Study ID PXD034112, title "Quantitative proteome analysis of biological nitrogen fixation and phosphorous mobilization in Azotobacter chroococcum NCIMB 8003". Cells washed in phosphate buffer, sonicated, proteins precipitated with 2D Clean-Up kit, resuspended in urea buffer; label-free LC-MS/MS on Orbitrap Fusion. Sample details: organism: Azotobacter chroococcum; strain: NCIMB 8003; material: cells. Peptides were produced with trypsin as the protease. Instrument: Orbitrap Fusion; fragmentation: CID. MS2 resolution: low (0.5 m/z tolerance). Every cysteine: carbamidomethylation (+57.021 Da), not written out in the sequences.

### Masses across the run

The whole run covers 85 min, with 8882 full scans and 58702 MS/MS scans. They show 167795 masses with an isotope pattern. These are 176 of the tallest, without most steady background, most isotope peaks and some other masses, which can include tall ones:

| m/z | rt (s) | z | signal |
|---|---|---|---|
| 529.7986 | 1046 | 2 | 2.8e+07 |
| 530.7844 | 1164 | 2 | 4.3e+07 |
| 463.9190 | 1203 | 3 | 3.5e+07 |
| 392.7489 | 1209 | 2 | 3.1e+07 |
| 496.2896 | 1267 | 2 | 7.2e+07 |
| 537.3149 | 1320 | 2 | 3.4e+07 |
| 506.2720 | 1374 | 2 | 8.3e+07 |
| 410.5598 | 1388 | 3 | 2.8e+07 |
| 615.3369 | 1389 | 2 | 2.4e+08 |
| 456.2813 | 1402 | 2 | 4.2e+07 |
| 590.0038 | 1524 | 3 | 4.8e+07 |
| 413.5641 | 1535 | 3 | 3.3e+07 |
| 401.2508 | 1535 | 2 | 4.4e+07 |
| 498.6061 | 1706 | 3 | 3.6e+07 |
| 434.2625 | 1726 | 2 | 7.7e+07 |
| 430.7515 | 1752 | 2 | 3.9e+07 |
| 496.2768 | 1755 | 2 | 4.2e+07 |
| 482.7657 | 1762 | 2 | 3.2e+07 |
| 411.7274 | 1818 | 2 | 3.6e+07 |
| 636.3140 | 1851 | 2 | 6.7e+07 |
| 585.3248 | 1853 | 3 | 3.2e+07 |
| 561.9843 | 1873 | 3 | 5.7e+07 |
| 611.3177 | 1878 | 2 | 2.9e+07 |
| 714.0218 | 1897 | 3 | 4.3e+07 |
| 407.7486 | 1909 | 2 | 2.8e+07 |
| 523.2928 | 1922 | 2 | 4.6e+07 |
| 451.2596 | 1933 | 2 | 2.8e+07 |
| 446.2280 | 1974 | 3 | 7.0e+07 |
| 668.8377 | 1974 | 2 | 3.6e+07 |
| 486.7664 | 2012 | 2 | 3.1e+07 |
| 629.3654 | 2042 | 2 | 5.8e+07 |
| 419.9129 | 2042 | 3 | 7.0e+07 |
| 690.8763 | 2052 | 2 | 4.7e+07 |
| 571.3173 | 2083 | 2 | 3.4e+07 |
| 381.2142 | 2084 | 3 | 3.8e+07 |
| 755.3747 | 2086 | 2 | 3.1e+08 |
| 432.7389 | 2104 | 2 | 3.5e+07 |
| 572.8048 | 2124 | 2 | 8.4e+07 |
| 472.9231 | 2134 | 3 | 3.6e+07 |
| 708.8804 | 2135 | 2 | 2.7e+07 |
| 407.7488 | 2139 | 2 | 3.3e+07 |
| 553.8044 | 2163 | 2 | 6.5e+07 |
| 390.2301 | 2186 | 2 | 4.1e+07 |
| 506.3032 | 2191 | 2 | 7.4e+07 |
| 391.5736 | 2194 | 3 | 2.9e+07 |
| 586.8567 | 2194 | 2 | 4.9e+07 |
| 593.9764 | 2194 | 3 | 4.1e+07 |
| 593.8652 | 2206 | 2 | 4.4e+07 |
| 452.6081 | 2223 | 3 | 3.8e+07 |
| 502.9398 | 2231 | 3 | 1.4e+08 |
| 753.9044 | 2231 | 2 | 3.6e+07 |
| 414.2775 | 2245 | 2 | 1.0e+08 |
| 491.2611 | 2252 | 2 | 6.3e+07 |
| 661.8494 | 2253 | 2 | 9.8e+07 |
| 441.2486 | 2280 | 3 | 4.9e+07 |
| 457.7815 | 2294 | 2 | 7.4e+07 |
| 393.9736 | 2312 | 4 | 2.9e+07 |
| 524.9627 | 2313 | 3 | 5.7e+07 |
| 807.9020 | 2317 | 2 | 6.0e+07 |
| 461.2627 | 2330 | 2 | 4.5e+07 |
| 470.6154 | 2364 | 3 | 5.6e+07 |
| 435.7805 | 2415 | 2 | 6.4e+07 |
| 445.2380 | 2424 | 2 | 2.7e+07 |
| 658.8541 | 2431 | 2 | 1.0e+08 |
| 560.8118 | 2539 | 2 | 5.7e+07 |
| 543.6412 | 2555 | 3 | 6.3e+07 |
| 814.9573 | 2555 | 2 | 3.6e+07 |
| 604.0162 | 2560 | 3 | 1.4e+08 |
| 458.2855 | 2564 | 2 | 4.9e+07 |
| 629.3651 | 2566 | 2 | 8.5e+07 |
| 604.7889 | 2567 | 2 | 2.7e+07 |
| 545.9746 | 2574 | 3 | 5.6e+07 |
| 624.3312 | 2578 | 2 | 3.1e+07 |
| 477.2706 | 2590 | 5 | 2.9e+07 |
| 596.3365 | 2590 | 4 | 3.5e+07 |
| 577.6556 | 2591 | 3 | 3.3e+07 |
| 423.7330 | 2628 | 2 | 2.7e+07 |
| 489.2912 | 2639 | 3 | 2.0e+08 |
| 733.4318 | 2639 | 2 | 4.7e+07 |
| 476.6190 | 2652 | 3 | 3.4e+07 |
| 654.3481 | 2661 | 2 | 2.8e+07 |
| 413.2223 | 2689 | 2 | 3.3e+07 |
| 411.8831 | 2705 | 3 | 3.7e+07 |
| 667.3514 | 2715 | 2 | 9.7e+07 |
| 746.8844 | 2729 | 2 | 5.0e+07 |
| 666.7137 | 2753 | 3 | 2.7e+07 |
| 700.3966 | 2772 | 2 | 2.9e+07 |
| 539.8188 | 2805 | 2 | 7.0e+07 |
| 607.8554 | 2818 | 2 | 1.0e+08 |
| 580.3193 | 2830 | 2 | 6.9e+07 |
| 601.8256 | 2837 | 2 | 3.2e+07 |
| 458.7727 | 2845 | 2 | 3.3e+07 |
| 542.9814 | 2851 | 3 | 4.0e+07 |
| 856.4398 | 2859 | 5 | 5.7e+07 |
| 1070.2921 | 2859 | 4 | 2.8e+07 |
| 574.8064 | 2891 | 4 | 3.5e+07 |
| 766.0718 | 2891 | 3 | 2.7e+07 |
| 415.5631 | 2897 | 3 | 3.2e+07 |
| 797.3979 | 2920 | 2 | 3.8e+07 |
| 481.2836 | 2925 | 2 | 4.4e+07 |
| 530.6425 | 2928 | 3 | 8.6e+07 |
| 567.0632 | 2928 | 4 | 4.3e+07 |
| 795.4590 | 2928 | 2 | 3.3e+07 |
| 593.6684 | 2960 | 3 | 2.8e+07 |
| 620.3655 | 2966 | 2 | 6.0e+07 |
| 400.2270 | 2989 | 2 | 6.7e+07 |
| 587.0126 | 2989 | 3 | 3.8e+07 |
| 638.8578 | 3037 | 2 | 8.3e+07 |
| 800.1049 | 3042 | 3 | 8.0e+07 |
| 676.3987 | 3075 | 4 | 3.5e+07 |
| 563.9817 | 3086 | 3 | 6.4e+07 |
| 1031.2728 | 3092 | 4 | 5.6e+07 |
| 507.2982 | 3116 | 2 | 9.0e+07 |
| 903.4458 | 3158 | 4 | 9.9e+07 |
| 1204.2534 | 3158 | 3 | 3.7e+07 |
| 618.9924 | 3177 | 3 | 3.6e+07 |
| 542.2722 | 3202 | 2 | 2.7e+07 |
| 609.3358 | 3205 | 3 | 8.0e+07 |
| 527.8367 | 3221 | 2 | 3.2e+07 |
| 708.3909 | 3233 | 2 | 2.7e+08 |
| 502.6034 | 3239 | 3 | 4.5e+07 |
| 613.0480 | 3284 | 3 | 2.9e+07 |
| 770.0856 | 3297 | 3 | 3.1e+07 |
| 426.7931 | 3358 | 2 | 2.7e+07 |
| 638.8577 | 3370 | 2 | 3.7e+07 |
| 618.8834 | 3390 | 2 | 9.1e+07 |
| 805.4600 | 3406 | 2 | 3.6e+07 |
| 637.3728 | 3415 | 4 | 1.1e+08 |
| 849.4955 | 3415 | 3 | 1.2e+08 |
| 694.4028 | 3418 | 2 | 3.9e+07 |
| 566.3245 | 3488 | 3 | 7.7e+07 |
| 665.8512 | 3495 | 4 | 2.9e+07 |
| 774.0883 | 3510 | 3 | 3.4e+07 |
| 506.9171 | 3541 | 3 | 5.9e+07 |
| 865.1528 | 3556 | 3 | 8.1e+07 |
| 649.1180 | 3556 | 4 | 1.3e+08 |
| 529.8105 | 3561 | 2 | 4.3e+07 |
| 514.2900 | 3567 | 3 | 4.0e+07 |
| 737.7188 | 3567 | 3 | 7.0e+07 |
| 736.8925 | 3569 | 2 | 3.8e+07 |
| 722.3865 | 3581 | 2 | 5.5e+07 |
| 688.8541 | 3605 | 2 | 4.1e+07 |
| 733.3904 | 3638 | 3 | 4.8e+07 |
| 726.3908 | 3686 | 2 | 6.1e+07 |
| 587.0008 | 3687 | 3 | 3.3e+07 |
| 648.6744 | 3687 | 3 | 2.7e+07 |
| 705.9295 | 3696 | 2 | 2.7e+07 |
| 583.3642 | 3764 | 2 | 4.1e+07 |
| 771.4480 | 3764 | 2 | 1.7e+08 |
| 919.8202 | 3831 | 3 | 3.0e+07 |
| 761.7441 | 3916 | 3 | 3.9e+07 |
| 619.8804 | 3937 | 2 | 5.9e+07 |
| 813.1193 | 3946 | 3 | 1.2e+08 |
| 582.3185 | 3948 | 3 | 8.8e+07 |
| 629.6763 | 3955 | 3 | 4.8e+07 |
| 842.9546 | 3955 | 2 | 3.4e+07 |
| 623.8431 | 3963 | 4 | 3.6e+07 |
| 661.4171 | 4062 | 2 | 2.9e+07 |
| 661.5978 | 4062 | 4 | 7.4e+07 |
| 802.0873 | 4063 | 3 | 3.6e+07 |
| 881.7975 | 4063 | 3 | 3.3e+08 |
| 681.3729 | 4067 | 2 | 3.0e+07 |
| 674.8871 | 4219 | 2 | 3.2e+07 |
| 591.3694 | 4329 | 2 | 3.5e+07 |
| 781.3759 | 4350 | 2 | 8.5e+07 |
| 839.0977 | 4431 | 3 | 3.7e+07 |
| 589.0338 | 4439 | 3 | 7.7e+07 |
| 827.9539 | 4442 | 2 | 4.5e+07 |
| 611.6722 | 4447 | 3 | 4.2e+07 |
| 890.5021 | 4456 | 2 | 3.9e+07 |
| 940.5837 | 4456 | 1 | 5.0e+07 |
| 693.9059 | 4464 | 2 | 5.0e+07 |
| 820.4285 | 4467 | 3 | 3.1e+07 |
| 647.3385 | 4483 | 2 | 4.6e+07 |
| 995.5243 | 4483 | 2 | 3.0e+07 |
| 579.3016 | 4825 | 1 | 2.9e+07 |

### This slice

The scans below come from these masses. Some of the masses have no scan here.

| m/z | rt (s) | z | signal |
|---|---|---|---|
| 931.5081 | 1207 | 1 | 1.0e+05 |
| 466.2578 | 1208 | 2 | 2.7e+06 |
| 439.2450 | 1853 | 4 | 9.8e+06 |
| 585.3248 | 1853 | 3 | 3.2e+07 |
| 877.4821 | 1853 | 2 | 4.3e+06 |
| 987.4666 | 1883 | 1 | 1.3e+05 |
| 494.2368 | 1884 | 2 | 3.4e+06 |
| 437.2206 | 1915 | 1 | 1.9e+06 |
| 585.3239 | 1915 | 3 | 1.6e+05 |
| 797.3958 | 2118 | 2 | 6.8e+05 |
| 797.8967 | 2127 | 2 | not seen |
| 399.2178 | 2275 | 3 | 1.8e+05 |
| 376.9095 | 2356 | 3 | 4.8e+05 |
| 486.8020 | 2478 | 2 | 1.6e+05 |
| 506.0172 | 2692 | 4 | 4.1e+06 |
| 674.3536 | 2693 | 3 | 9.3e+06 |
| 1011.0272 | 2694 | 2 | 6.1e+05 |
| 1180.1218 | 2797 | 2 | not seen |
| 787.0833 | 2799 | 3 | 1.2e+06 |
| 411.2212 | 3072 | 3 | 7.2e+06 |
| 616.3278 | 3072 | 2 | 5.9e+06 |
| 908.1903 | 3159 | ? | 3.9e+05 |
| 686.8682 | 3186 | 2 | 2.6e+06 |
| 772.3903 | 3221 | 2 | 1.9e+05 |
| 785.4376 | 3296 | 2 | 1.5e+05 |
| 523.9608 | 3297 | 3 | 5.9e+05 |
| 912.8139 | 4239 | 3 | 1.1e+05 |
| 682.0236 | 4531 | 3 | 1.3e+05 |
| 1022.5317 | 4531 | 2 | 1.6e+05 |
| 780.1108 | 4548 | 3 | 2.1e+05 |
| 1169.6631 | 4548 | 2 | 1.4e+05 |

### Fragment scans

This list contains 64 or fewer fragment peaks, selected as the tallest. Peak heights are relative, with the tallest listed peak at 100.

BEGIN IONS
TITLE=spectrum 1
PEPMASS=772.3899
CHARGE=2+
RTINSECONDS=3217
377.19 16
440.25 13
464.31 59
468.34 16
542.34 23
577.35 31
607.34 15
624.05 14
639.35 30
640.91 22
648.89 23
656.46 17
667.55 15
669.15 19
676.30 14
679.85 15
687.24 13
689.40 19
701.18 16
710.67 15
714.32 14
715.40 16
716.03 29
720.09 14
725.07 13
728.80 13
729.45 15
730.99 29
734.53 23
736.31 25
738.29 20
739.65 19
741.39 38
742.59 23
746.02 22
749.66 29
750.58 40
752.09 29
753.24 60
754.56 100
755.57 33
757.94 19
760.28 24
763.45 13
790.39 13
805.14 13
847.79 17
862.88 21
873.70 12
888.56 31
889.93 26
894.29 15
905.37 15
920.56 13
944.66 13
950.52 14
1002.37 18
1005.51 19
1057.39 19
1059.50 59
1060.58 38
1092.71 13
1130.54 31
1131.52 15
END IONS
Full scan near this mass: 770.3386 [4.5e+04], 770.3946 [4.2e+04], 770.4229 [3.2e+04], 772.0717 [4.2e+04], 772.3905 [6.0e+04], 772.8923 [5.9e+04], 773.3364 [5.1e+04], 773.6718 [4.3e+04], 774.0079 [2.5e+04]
Best candidate: LGDQAGNDPVLSAMR
Est. probability: 0.99
Close rivals: -
Peak identities: 377.19 is y3 | 464.31 is y4 | 468.34 is b5-NH3 | 542.34 is b6 | 577.35 is y5 | 639.35 is b7-NH3 | 656.46 is b7 | 676.30 is y6 | 716.03 is y14++ | 763.45 is precursor-H2O++ | 888.56 is y8 | 950.52 is b10-NH3 | 1059.50 is y10 | 1060.58 is y10 iso1 | 1130.54 is y11 | 1131.52 is y11 iso1

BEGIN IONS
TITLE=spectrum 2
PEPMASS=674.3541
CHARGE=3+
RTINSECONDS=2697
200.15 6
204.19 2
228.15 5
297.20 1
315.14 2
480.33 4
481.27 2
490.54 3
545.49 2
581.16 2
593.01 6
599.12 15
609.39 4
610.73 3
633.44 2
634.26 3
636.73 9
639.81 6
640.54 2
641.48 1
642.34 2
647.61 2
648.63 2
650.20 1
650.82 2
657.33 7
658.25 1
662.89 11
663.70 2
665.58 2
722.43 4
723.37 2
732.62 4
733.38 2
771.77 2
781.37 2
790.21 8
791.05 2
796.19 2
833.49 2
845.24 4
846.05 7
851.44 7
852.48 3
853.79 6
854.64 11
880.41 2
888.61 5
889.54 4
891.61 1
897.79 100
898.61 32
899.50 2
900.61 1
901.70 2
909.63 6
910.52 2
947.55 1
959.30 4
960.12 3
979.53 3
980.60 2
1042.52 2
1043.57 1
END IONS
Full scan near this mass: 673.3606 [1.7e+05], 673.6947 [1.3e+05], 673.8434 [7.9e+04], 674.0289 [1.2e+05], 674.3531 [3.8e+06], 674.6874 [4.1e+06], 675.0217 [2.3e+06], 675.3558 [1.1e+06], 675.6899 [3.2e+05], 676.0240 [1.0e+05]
Best candidate: NLSQDDKLQKELEFEGK
Est. probability: 0.99
Close rivals: -
Peak identities: 200.15 is a2 | 228.15 is b2 | 480.33 is y4 | 481.27 is y4 iso1 | 490.54 is y8++ | 599.12 is y15+++ | 609.39 is y5 | 636.73 is y16+++ | 722.43 is y6 | 723.37 is y6 iso1 | 732.62 is y12++ | 790.21 is y13++ | 851.44 is y7 | 852.48 is y7 iso1 | 897.79 is y15++ | 909.63 is b15++ | 979.53 is y8 | 980.60 is y8 iso1 | 1042.52 is b9 | 1043.57 is b9 iso1

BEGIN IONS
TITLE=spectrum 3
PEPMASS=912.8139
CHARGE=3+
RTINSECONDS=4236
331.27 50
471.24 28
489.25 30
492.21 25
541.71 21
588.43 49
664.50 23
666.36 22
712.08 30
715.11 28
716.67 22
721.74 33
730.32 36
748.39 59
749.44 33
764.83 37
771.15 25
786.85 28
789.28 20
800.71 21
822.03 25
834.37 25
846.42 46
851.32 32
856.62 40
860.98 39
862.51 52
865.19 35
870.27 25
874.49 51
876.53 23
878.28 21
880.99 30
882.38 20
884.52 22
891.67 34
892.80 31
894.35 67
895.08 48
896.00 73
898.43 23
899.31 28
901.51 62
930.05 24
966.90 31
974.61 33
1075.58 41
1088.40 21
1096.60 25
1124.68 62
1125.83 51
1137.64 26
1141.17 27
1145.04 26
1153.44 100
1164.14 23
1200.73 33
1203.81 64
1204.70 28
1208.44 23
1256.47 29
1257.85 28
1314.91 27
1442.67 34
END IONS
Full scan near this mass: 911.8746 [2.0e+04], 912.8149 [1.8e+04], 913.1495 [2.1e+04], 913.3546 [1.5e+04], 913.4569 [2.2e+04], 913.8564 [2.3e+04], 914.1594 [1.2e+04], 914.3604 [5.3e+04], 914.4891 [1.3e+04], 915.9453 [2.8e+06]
Best candidate: LRGTTNVSEAILASDLSM(+15.99)LCVGTPSK
Est. probability: 0.90
Close rivals: -
Peak identities: 331.27 is y3 | 489.25 is y5 | 588.43 is y6 | 748.39 is y7 | 749.44 is y7 iso1 | 764.83 is b15++ | 865.19 is b17++ | 880.99 is y17-H2O++ | 1124.68 is b21++ | 1153.44 is b22++ | 1203.81 is b23++ | 1208.44 is y11

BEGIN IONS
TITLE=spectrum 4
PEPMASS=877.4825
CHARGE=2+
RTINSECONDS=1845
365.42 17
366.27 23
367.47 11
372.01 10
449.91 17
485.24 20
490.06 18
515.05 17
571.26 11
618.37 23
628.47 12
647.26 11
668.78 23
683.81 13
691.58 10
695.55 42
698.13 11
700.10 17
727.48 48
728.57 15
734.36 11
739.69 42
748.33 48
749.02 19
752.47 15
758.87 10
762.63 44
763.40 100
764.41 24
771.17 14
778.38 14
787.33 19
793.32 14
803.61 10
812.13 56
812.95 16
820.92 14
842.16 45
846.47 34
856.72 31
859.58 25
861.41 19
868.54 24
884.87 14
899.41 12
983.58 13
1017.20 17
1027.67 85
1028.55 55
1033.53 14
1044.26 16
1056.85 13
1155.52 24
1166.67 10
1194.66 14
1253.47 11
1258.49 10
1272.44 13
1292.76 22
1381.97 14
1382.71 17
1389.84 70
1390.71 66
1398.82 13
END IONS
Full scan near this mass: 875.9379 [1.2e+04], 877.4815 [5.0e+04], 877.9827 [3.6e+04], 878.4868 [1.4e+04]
Best candidate: GAVHPHTAQQPQELKI
Est. probability: 0.99
Close rivals: -
Peak identities: 691.58 is b13++ | 695.55 is y12++ | 727.48 is y6 | 728.57 is y6 iso1 | 812.13 is b15++ | 868.54 is precursor-H2O++ | 899.41 is b9 | 983.58 is y8 | 1027.67 is b10 | 1028.55 is b10 iso1 | 1292.76 is y11 | 1389.84 is y12 | 1390.71 is y12 iso1

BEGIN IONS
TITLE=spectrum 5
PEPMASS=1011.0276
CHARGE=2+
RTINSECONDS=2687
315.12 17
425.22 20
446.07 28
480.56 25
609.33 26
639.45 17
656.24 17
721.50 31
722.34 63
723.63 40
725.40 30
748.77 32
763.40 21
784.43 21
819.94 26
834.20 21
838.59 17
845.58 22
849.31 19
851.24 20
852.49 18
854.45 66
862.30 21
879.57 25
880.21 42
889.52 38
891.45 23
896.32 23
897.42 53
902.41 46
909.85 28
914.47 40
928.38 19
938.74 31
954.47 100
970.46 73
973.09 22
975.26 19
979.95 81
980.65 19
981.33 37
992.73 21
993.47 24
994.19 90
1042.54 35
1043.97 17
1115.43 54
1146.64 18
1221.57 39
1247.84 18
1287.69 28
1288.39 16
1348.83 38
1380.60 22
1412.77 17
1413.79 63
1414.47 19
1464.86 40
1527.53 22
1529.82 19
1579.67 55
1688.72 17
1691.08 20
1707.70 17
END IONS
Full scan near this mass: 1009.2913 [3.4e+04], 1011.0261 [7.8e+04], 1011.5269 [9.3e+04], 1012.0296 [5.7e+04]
Same neutral mass as scan 2, at another charge and at about the same time. The peaks in common include scan 2's b9, y5, y6 and y7.
Best candidate: NLSQDDKLQKELEFEGK
Est. probability: 0.99
Close rivals: -
Peak identities: 315.12 is b3 | 425.22 is b4-H2O | 609.33 is y5 | 656.24 is b6-NH3 | 722.34 is y6 | 784.43 is b7-NH3 | 851.24 is y7 | 896.32 is b8-H2O | 897.42 is y15++ or b8-NH3 | 914.47 is b8 | 954.47 is y16++ | 1042.54 is b9 | 1348.83 is y11 | 1412.77 is b12 | 1688.72 is b14

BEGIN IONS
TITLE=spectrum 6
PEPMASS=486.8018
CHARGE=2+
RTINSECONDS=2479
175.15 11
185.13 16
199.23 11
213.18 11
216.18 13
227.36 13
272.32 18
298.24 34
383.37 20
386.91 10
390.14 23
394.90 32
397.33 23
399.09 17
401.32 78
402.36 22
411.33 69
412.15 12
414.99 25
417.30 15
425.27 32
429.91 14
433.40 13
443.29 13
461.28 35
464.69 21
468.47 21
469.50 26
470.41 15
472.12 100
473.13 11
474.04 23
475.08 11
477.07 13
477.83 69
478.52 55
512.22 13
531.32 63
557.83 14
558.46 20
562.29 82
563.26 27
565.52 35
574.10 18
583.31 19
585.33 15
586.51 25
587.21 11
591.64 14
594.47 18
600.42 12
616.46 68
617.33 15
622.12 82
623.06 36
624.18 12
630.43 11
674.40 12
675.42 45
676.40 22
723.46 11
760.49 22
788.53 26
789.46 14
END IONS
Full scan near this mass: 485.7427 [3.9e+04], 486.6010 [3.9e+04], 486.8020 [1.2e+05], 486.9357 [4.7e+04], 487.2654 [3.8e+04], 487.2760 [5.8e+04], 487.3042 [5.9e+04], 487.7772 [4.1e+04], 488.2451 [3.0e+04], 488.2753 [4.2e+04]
Best candidate: LAIITATNR
Est. probability: 0.99
Close rivals: -
Peak identities: 175.15 is y1 | 185.13 is b2 | 298.24 is b3 | 390.14 is y3 | 394.90 is y7++ | 411.33 is b4 | 412.15 is b4 iso1 | 443.29 is y4-H2O | 461.28 is y4 | 477.83 is precursor-H2O++ | 562.29 is y5 | 563.26 is y5 iso1 | 675.42 is y6 | 676.40 is y6 iso1 | 788.53 is y7 | 789.46 is y7 iso1

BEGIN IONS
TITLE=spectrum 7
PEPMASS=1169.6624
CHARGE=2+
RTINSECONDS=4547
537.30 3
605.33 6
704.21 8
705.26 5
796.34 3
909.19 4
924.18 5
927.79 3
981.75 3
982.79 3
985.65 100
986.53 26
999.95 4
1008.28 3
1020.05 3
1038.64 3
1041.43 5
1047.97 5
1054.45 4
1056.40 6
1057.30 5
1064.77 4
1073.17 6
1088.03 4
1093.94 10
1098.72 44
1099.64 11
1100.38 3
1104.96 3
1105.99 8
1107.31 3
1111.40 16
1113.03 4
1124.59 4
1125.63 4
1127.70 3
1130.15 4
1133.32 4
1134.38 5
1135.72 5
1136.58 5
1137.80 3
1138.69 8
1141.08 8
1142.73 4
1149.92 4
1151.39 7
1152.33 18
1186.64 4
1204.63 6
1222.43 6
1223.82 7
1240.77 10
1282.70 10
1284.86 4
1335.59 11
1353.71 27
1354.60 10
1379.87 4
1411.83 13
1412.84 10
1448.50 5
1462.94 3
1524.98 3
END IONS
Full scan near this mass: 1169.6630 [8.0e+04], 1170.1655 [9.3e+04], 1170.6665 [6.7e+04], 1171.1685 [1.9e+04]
Best candidate: EIDGGLQTLELALPAIVTTDLR
Est. probability: 0.90
Close rivals: -
Peak identities: 605.33 is y5 | 796.34 is b8-H2O | 985.65 is y9 | 986.53 is y9 iso1 | 1038.64 is b10-H2O | 1056.40 is b10 | 1057.30 is b10 iso1 | 1098.72 is y10 | 1099.64 is y10 iso1 | 1240.77 is b12 | 1282.70 is y12 | 1335.59 is b13-H2O | 1353.71 is b13 | 1354.60 is b13 iso1 | 1411.83 is y13 | 1412.84 is y13 iso1 | 1524.98 is y14

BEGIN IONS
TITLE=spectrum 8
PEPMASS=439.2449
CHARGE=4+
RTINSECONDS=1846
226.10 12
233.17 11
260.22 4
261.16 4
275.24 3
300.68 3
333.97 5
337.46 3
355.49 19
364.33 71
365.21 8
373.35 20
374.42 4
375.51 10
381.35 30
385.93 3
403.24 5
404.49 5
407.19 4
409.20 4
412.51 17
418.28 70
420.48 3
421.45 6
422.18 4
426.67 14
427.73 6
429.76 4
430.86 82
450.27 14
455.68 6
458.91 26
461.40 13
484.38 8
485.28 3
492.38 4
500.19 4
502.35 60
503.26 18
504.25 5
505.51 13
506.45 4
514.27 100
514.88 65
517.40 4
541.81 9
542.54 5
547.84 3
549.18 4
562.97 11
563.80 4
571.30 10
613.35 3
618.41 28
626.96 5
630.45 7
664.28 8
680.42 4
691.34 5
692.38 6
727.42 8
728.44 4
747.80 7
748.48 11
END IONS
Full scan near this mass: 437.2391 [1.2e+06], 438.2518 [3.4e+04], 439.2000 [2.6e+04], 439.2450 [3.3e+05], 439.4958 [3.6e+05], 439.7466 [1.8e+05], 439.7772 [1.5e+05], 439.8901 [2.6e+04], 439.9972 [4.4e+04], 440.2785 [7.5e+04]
Best candidate: GAVHPHTAQQPQELKI
Est. probability: 0.99
Close rivals: -
Peak identities: 260.22 is y2 | 364.33 is y6++ | 373.35 is y3 | 374.42 is y3 iso1 | 418.28 is b12+++ | 450.27 is b9++ | 461.40 is b13+++ | 502.35 is y4 | 503.26 is y4 iso1 | 505.51 is b10-H2O++ | 514.27 is b10++ | 541.81 is b15+++ | 562.97 is b11++ | 571.30 is a6 | 630.45 is y5 | 727.42 is y6 | 728.44 is y6 iso1

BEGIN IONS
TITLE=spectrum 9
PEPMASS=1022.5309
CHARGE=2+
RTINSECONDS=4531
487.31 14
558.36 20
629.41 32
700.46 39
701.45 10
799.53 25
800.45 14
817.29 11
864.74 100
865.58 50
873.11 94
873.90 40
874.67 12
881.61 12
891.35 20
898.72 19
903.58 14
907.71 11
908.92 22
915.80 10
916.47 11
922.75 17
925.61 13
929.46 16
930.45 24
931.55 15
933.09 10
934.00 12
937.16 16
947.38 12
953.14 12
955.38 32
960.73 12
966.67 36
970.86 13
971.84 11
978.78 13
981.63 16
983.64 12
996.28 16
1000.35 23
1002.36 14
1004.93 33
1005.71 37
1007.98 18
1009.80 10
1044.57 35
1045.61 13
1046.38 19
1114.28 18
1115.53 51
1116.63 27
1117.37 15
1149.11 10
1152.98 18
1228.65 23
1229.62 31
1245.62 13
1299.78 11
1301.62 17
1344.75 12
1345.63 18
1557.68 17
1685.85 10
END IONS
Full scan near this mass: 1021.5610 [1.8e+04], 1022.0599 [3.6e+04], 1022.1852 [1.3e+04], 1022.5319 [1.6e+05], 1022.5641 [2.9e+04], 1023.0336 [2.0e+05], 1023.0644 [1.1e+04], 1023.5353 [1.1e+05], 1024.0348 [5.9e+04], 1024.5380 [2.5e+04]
Best candidate: GWAETEAALANMVAAAQALR
Est. probability: 0.99
Close rivals: -
Peak identities: 487.31 is y4 | 558.36 is y5 | 629.41 is y6 | 700.46 is y7 | 701.45 is y7 iso1 | 799.53 is y8 | 800.45 is y8 iso1 | 929.46 is b9 | 930.45 is y9 | 931.55 is y9 iso1 | 1000.35 is b10 | 1044.57 is y10 | 1045.61 is y10 iso1 | 1115.53 is y11 | 1116.63 is y11 iso1 | 1228.65 is y12 | 1245.62 is b12 | 1299.78 is y13 | 1344.75 is b13 | 1557.68 is b16 | 1685.85 is b17

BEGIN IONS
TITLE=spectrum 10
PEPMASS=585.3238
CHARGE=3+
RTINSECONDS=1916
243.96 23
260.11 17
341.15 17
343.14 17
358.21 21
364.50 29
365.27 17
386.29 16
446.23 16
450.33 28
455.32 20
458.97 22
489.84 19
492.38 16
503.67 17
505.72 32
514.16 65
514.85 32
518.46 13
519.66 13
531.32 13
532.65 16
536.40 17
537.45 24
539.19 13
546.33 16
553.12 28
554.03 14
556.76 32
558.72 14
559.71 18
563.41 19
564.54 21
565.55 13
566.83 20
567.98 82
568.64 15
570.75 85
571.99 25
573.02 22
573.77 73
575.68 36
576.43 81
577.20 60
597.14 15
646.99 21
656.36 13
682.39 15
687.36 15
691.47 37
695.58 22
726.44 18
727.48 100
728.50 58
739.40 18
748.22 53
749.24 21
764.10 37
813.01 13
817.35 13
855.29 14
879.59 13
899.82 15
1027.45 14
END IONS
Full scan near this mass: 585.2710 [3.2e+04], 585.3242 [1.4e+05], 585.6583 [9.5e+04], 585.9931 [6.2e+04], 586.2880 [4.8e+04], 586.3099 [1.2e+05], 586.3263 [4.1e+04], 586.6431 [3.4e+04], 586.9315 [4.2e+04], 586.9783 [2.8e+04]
Same neutral mass as scan 4, at another charge. Shared peaks include that scan's b10, b13++, y6 and y12++.
Best candidate: GAVHPHTAQQPQELKI
Est. probability: 0.99
Close rivals: -
Peak identities: 260.11 is y2 | 386.29 is b8++ | 450.33 is b9++ | 492.38 is y8++ | 514.16 is b10++ | 646.99 is y11++ | 682.39 is b7-H2O or b13-H2O++ | 691.47 is b13++ | 695.58 is y12++ | 727.48 is y6 | 728.50 is y6 iso1 | 748.22 is b14++ | 764.10 is y13++ | 1027.45 is b10

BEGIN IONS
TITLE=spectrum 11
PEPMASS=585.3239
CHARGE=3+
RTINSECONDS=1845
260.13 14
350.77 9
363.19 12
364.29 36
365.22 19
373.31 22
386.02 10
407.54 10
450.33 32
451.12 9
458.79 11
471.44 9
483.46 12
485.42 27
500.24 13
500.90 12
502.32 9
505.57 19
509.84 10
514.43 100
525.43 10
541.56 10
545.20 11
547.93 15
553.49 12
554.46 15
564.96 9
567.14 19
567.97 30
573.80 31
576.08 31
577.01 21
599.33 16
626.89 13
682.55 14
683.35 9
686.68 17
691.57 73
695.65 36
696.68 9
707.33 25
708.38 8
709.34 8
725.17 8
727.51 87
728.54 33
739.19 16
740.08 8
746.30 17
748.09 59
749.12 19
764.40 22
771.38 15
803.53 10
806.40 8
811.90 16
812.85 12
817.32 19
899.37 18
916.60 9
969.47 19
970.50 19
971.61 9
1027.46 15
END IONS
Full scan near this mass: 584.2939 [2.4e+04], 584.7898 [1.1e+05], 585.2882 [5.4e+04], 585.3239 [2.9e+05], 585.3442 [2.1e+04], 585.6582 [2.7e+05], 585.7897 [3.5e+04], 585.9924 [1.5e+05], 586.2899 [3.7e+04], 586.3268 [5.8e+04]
The same precursor as scan 10. Recurring here: that scan's b9++, b10, b10++, b13++, b14++, y2, y6 and y12++.
Best candidate: GAVHPHTAQQPQELKI
Est. probability: 0.99
Close rivals: -
Peak identities: 260.13 is y2 | 350.77 is b7++ | 364.29 is y6++ | 373.31 is y3 | 450.33 is b9++ | 502.32 is y4 | 514.43 is b10++ | 599.33 is b6 | 626.89 is b12++ | 691.57 is b13++ | 695.65 is y12++ | 727.51 is y6 | 728.54 is y6 iso1 | 748.09 is b14++ | 771.38 is b8 | 811.90 is b15++ | 899.37 is b9 | 1027.46 is b10

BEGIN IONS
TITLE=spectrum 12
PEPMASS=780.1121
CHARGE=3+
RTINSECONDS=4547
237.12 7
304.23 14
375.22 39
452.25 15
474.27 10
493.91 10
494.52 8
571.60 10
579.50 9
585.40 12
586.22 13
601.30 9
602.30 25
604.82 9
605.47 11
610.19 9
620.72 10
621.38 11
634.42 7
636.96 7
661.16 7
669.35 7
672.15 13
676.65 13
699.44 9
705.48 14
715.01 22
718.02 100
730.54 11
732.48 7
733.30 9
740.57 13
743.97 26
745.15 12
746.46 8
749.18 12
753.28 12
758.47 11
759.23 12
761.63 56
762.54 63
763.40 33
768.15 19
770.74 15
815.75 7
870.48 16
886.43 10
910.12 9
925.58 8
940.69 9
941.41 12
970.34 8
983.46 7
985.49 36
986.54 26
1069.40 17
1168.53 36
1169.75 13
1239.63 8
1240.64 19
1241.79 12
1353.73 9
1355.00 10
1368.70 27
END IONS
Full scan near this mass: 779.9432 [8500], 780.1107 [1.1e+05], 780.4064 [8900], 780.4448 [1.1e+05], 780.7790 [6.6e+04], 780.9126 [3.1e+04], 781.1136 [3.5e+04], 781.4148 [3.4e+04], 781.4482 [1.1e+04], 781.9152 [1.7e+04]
The same neutral mass as scan 7, in a different charge state and at about the same time. Shared peaks include that scan's b12, b13, y5 and y9.
Best candidate: EIDGGLQTLELALPAIVTTDLR
Est. probability: 0.90
Close rivals: -
Peak identities: 605.47 is y5 | 620.72 is b12++ | 761.63 is b15++ | 762.54 is y14++ | 870.48 is y8-H2O | 985.49 is y9 | 986.54 is y9 iso1 | 1240.64 is b12 | 1241.79 is b12 iso1 | 1353.73 is b13

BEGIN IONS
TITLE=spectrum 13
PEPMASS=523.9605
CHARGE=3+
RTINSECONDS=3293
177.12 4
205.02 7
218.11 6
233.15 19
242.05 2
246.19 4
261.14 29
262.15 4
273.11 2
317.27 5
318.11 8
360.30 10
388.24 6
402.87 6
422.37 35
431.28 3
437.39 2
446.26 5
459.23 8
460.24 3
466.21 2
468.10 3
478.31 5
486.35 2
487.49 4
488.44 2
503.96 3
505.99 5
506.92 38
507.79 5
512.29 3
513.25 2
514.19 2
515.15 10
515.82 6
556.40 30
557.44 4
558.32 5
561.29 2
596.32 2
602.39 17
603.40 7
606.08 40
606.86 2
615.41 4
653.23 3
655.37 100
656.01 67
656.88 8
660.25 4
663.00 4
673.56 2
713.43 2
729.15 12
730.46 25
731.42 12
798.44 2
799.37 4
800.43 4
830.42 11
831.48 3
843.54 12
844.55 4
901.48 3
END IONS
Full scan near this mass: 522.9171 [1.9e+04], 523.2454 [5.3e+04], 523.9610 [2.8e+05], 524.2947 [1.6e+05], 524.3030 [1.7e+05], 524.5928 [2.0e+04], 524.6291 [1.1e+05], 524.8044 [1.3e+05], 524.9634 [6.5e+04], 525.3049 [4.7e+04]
Best candidate: LFVVVGPCSIHDVK
Est. probability: 0.98
Close rivals: -
Peak identities: 233.15 is a2 | 246.19 is y2 | 261.14 is b2 | 360.30 is b3 | 459.23 is b4 | 460.24 is b4 iso1 | 478.31 is y8++ | 506.92 is y9++ | 556.40 is y10++ | 558.32 is b5 | 606.08 is y11++ | 615.41 is b6 | 655.37 is y12++ | 729.15 is y13++

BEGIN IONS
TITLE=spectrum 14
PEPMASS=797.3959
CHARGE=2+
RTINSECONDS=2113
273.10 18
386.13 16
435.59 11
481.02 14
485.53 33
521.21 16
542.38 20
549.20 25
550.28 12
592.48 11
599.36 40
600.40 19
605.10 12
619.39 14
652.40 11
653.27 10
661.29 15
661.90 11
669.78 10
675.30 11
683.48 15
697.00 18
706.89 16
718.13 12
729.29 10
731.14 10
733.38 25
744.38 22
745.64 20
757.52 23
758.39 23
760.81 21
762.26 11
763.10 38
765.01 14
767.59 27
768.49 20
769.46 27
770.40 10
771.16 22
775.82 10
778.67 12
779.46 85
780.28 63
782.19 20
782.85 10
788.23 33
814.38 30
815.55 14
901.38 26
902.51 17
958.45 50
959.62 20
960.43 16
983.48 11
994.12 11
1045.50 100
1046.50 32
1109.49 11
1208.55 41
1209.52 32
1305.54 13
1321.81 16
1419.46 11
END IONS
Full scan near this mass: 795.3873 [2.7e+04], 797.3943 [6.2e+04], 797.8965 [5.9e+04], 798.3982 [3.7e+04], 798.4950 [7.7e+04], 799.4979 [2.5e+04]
Best candidate: SNALYSGSGGTGGPVNR
Est. probability: 0.99
Close rivals: -
Peak identities: 273.10 is b3 | 386.13 is b4 | 485.53 is y4 | 521.21 is a5 | 542.38 is y5 | 549.20 is b5 | 550.28 is b5 iso1 | 599.36 is y6 | 600.40 is y6 iso1 | 605.10 is y13++ | 619.39 is b6-NH3 | 661.29 is y14++ | 675.30 is b7-H2O | 697.00 is y15++ | 757.52 is y8 | 762.26 is b8-H2O | 788.23 is precursor-H2O++ | 814.38 is y9 | 815.55 is y9 iso1 | 901.38 is y10 | 902.51 is y10 iso1 | 958.45 is y11 | 959.62 is y11 iso1 | 1045.50 is y12 | 1046.50 is y12 iso1 | 1109.49 is b13 | 1208.55 is y13 | 1209.52 is y13 iso1 | 1305.54 is b15 | 1321.81 is y14 | 1419.46 is b16

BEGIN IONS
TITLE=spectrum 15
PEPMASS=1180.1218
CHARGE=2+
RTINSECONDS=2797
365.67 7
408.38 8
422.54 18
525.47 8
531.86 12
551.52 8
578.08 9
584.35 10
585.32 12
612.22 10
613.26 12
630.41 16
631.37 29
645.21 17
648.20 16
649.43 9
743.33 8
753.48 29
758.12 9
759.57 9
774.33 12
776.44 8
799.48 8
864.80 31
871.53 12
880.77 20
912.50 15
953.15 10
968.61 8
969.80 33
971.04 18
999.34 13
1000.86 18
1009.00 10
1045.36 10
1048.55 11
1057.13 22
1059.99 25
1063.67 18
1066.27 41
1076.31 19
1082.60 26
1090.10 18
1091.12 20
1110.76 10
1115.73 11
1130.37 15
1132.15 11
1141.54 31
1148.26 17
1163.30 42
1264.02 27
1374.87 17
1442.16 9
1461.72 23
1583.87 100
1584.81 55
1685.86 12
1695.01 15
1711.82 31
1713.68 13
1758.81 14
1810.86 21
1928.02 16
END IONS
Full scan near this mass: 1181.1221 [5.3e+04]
Best candidate: QYEKVQPYLQNNTPAPAIER
Est. probability: 0.90
Close rivals: -
Peak identities: 585.32 is y5 | 630.41 is b5-H2O | 631.37 is b5-NH3 | 753.48 is y7 | 776.44 is b6 | 968.61 is y9 | 969.80 is y17++ | 1082.60 is y10 | 1583.87 is y14 | 1584.81 is y14 iso1 | 1685.86 is b14-H2O | 1711.82 is y15 | 1810.86 is y16

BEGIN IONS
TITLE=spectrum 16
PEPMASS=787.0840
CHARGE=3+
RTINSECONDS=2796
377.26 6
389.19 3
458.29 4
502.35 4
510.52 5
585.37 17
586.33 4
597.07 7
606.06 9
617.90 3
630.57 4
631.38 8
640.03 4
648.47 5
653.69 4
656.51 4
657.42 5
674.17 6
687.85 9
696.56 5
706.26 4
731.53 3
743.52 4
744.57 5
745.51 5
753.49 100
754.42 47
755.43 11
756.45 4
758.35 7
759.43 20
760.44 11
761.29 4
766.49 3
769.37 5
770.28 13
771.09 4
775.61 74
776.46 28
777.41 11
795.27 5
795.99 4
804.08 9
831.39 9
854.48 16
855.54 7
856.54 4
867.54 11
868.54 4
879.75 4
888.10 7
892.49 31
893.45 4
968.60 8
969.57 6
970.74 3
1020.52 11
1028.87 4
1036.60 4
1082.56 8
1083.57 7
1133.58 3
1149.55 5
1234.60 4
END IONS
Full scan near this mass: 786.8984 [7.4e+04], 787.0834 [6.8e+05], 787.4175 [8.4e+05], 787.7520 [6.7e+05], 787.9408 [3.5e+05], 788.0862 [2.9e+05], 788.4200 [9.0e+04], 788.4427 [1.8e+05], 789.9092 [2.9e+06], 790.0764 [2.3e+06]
Same neutral mass as scan 15, at another charge and at about the same time. The peaks in common include that scan's y5, y7, y9 and y10.
Best candidate: QYEKVQPYLQNNTPAPAIER
Est. probability: 0.99
Close rivals: -
Peak identities: 377.26 is y7++ | 585.37 is y5 | 586.33 is y5 iso1 | 606.06 is y11++ | 631.38 is b5-NH3 | 648.47 is b5 | 656.51 is y6 | 696.56 is b11++ | 753.49 is y7 | 754.42 is y7 iso1 | 759.43 is b6-NH3 | 760.44 is b6-NH3 iso1 | 804.08 is b13++ | 854.48 is y8 | 888.10 is b15++ | 968.60 is y9 | 969.57 is y9 iso1 | 1036.60 is b8 | 1082.56 is y10 | 1149.55 is b9

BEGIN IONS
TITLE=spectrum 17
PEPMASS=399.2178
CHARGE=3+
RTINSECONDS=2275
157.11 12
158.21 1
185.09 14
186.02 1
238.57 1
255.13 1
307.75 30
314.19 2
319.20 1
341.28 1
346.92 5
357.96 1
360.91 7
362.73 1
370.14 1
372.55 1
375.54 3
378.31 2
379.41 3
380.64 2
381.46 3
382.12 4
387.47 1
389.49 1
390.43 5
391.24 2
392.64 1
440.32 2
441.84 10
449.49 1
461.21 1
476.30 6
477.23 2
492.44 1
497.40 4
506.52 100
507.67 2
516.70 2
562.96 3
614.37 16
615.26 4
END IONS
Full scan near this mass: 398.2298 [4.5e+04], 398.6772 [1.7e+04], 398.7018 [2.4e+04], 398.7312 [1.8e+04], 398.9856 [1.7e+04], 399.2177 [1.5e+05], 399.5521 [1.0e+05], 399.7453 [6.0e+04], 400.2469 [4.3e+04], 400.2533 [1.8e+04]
Best candidate: ALESRYPFGR
Est. probability: 0.99
Close rivals: -
Peak identities: 157.11 is a2 or y1-H2O | 185.09 is b2 | 360.91 is b6++ | 379.41 is y3 | 441.84 is y7++ | 476.30 is y4 | 477.23 is y4 iso1 | 497.40 is y8-H2O++ | 506.52 is y8++ | 562.96 is y9++

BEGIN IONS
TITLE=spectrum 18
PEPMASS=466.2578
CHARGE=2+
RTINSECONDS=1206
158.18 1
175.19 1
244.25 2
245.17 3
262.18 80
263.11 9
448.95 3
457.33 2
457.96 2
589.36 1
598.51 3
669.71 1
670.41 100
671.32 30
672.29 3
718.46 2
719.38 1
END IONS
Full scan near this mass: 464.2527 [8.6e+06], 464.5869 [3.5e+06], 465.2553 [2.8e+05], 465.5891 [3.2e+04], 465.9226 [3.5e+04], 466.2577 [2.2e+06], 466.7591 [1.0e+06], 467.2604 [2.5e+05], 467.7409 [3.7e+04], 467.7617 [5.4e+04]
Best candidate: GREVLDSR
Est. probability: 0.99
Close rivals: -
Peak identities: 158.18 is y1-NH3 | 175.19 is y1 | 244.25 is y2-H2O | 245.17 is y2-NH3 | 262.18 is y2 | 457.33 is precursor-H2O++ | 589.36 is y5 | 670.41 is b6 | 671.32 is b6 iso1 | 718.46 is y6 | 719.38 is y6 iso1

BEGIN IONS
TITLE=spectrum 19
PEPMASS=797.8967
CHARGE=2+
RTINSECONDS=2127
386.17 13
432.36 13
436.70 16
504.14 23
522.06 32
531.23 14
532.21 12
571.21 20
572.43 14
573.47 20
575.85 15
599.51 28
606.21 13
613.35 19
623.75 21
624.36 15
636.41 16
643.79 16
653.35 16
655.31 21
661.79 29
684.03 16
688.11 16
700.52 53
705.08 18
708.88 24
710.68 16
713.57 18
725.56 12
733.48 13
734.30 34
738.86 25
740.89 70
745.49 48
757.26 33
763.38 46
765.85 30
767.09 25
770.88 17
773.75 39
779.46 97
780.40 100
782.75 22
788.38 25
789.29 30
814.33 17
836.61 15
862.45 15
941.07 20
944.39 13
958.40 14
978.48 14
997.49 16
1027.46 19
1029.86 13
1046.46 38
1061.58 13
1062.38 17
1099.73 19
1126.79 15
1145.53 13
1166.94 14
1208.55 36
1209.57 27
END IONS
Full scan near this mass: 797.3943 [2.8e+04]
Best candidate: SNALYSGSGGTGGPVNR selected as M+1
Est. probability: 0.75
Close rivals: anything else [0.25]
Peak identities: 386.17 is b4 | 531.23 is b5-H2O | 599.51 is y6 | 636.41 is b6 | 700.52 is y7 | 757.26 is y8 | 780.40 is b8 | 788.38 is precursor-H2O++ | 789.29 is precursor-NH3++ | 814.33 is y9 | 958.40 is y11 | 978.48 is b11-NH3 | 1208.55 is y13 | 1209.57 is y13 iso1

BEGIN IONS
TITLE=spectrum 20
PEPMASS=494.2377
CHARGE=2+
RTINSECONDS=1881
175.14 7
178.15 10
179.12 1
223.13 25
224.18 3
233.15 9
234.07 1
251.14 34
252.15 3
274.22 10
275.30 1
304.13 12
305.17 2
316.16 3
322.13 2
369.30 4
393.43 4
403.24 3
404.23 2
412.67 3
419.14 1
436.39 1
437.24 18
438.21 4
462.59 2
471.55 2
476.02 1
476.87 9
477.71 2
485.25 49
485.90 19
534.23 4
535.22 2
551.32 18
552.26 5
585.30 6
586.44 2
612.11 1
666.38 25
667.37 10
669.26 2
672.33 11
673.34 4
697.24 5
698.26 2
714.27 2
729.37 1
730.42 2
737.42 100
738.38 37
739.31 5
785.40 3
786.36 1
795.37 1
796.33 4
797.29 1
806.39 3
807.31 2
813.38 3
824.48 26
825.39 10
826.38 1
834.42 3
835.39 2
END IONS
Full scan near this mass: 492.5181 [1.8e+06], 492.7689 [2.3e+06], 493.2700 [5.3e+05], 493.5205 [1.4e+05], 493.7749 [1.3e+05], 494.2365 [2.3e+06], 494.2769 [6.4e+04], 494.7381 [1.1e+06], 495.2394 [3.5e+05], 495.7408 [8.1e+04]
Best candidate: YSADNYVR
Est. probability: 0.99
Close rivals: -
Peak identities: 175.14 is y1 | 223.13 is a2 | 233.15 is b2-H2O | 251.14 is b2 | 274.22 is y2 | 304.13 is b3-H2O | 369.30 is y6++ | 412.67 is y7++ | 437.24 is b4 or y3 | 485.25 is precursor-H2O++ | 551.32 is y4 | 552.26 is y4 iso1 | 666.38 is y5 | 667.37 is y5 iso1 | 697.24 is b6-NH3 | 698.26 is b6-NH3 iso1 | 737.42 is y6 | 738.38 is y6 iso1 | 785.40 is a7 | 796.33 is b7-NH3 | 797.29 is b7-NH3 iso1 | 806.39 is y7-H2O | 807.31 is y7-H2O iso1 | 813.38 is b7 | 824.48 is y7 | 825.39 is y7 iso1

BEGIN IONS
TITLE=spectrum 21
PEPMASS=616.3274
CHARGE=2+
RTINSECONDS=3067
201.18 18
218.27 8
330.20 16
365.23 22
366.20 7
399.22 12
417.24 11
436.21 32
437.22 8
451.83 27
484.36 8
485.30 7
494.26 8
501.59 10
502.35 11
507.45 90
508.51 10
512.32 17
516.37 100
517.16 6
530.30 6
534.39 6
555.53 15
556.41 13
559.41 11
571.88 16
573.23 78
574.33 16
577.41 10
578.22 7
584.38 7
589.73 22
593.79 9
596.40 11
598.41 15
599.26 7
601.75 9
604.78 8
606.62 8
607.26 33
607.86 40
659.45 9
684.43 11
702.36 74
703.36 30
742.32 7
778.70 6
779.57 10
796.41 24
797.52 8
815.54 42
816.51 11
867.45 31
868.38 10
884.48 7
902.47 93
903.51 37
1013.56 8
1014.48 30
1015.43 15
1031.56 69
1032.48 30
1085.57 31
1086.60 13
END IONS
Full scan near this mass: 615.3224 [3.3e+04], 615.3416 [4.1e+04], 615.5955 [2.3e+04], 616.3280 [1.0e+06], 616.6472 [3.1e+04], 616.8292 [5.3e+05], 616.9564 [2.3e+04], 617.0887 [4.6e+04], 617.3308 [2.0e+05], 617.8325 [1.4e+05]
Best candidate: SLESLEHAFAK
Est. probability: 0.99
Close rivals: -
Peak identities: 201.18 is b2 | 218.27 is y2 | 330.20 is b3 | 365.23 is y3 | 366.20 is y3 iso1 | 399.22 is b4-H2O | 417.24 is b4 | 436.21 is y4 | 437.22 is y4 iso1 | 451.83 is y8++ | 502.35 is a5 | 512.32 is b5-H2O | 516.37 is y9++ | 530.30 is b5 | 573.23 is y5 | 574.33 is y5 iso1 | 607.26 is precursor-H2O++ | 659.45 is b6 | 702.36 is y6 | 703.36 is y6 iso1 | 796.41 is b7 | 815.54 is y7 | 816.51 is y7 iso1 | 867.45 is b8 | 868.38 is b8 iso1 | 884.48 is y8-H2O | 902.47 is y8 | 903.51 is y8 iso1 | 1013.56 is y9-H2O | 1014.48 is b9 | 1015.43 is b9 iso1 | 1031.56 is y9 | 1032.48 is y9 iso1 | 1085.57 is b10 | 1086.60 is b10 iso1

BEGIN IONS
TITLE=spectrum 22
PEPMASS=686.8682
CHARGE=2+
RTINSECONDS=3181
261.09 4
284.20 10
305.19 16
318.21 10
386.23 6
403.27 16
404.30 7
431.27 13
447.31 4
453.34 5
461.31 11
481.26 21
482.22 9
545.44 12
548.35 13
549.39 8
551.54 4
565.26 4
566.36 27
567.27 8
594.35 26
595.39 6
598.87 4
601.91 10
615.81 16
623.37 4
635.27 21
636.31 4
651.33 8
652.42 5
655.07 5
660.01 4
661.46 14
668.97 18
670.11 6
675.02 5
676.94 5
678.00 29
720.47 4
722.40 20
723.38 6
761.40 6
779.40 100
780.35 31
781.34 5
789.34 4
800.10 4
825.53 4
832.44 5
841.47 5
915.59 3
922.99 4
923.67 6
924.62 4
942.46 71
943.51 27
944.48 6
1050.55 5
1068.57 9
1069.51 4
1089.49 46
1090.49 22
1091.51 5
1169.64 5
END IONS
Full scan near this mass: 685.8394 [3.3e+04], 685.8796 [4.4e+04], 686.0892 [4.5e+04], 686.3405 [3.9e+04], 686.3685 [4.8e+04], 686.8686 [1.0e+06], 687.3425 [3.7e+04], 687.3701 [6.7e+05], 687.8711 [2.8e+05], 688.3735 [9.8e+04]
Best candidate: IGIFYGSSSGVTGK
Est. probability: 0.99
Close rivals: -
Peak identities: 284.20 is b3 | 305.19 is y3 | 318.21 is y7++ | 386.23 is y4-H2O | 403.27 is a4 | 404.30 is y4 | 431.27 is b4 | 461.31 is y5 | 545.44 is y11++ | 548.35 is y6 | 566.36 is a5 | 594.35 is b5 | 595.39 is b5 iso1 | 601.91 is y12++ | 623.37 is a6 | 635.27 is y7 | 636.31 is y7 iso1 | 651.33 is b6 | 678.00 is precursor-H2O++ | 720.47 is b7-H2O | 722.40 is y8 | 723.38 is y8 iso1 | 761.40 is y9-H2O | 779.40 is y9 | 780.35 is y9 iso1 | 825.53 is b8 | 942.46 is y10 | 943.51 is y10 iso1 | 1050.55 is b11-H2O | 1068.57 is b11 | 1069.51 is b11 iso1 | 1089.49 is y11 | 1090.49 is y11 iso1 | 1169.64 is b12

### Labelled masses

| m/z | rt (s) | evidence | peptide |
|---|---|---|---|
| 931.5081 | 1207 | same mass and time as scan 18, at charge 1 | GREVLDSR |
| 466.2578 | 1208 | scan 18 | GREVLDSR |
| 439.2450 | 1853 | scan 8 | GAVHPHTAQQPQELKI |
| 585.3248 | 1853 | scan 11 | GAVHPHTAQQPQELKI |
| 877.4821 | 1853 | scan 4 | GAVHPHTAQQPQELKI |
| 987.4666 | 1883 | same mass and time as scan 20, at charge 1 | YSADNYVR |
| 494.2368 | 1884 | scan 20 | YSADNYVR |
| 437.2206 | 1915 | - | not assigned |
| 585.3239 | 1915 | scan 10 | GAVHPHTAQQPQELKI |
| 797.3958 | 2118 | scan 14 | SNALYSGSGGTGGPVNR |
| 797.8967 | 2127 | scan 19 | SNALYSGSGGTGGPVNR selected as M+1 (uncertain) |
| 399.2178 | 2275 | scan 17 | ALESRYPFGR |
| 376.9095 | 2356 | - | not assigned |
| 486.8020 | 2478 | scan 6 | LAIITATNR |
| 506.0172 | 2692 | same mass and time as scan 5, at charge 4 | NLSQDDKLQKELEFEGK |
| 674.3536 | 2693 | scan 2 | NLSQDDKLQKELEFEGK |
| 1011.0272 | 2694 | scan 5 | NLSQDDKLQKELEFEGK |
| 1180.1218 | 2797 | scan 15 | QYEKVQPYLQNNTPAPAIER |
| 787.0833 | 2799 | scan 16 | QYEKVQPYLQNNTPAPAIER |
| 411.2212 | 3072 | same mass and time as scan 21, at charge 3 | SLESLEHAFAK |
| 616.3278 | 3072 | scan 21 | SLESLEHAFAK |
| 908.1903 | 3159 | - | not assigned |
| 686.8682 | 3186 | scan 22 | IGIFYGSSSGVTGK |
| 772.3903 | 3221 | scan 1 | LGDQAGNDPVLSAMR |
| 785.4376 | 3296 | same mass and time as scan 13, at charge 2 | LFVVVGPCSIHDVK |
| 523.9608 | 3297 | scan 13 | LFVVVGPCSIHDVK |
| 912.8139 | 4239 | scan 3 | LRGTTNVSEAILASDLSM(+15.99)LCVGTPSK |
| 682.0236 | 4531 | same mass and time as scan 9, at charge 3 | GWAETEAALANMVAAAQALR |
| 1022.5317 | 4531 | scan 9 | GWAETEAALANMVAAAQALR |
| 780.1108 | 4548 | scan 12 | EIDGGLQTLELALPAIVTTDLR |
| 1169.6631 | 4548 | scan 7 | EIDGGLQTLELALPAIVTTDLR |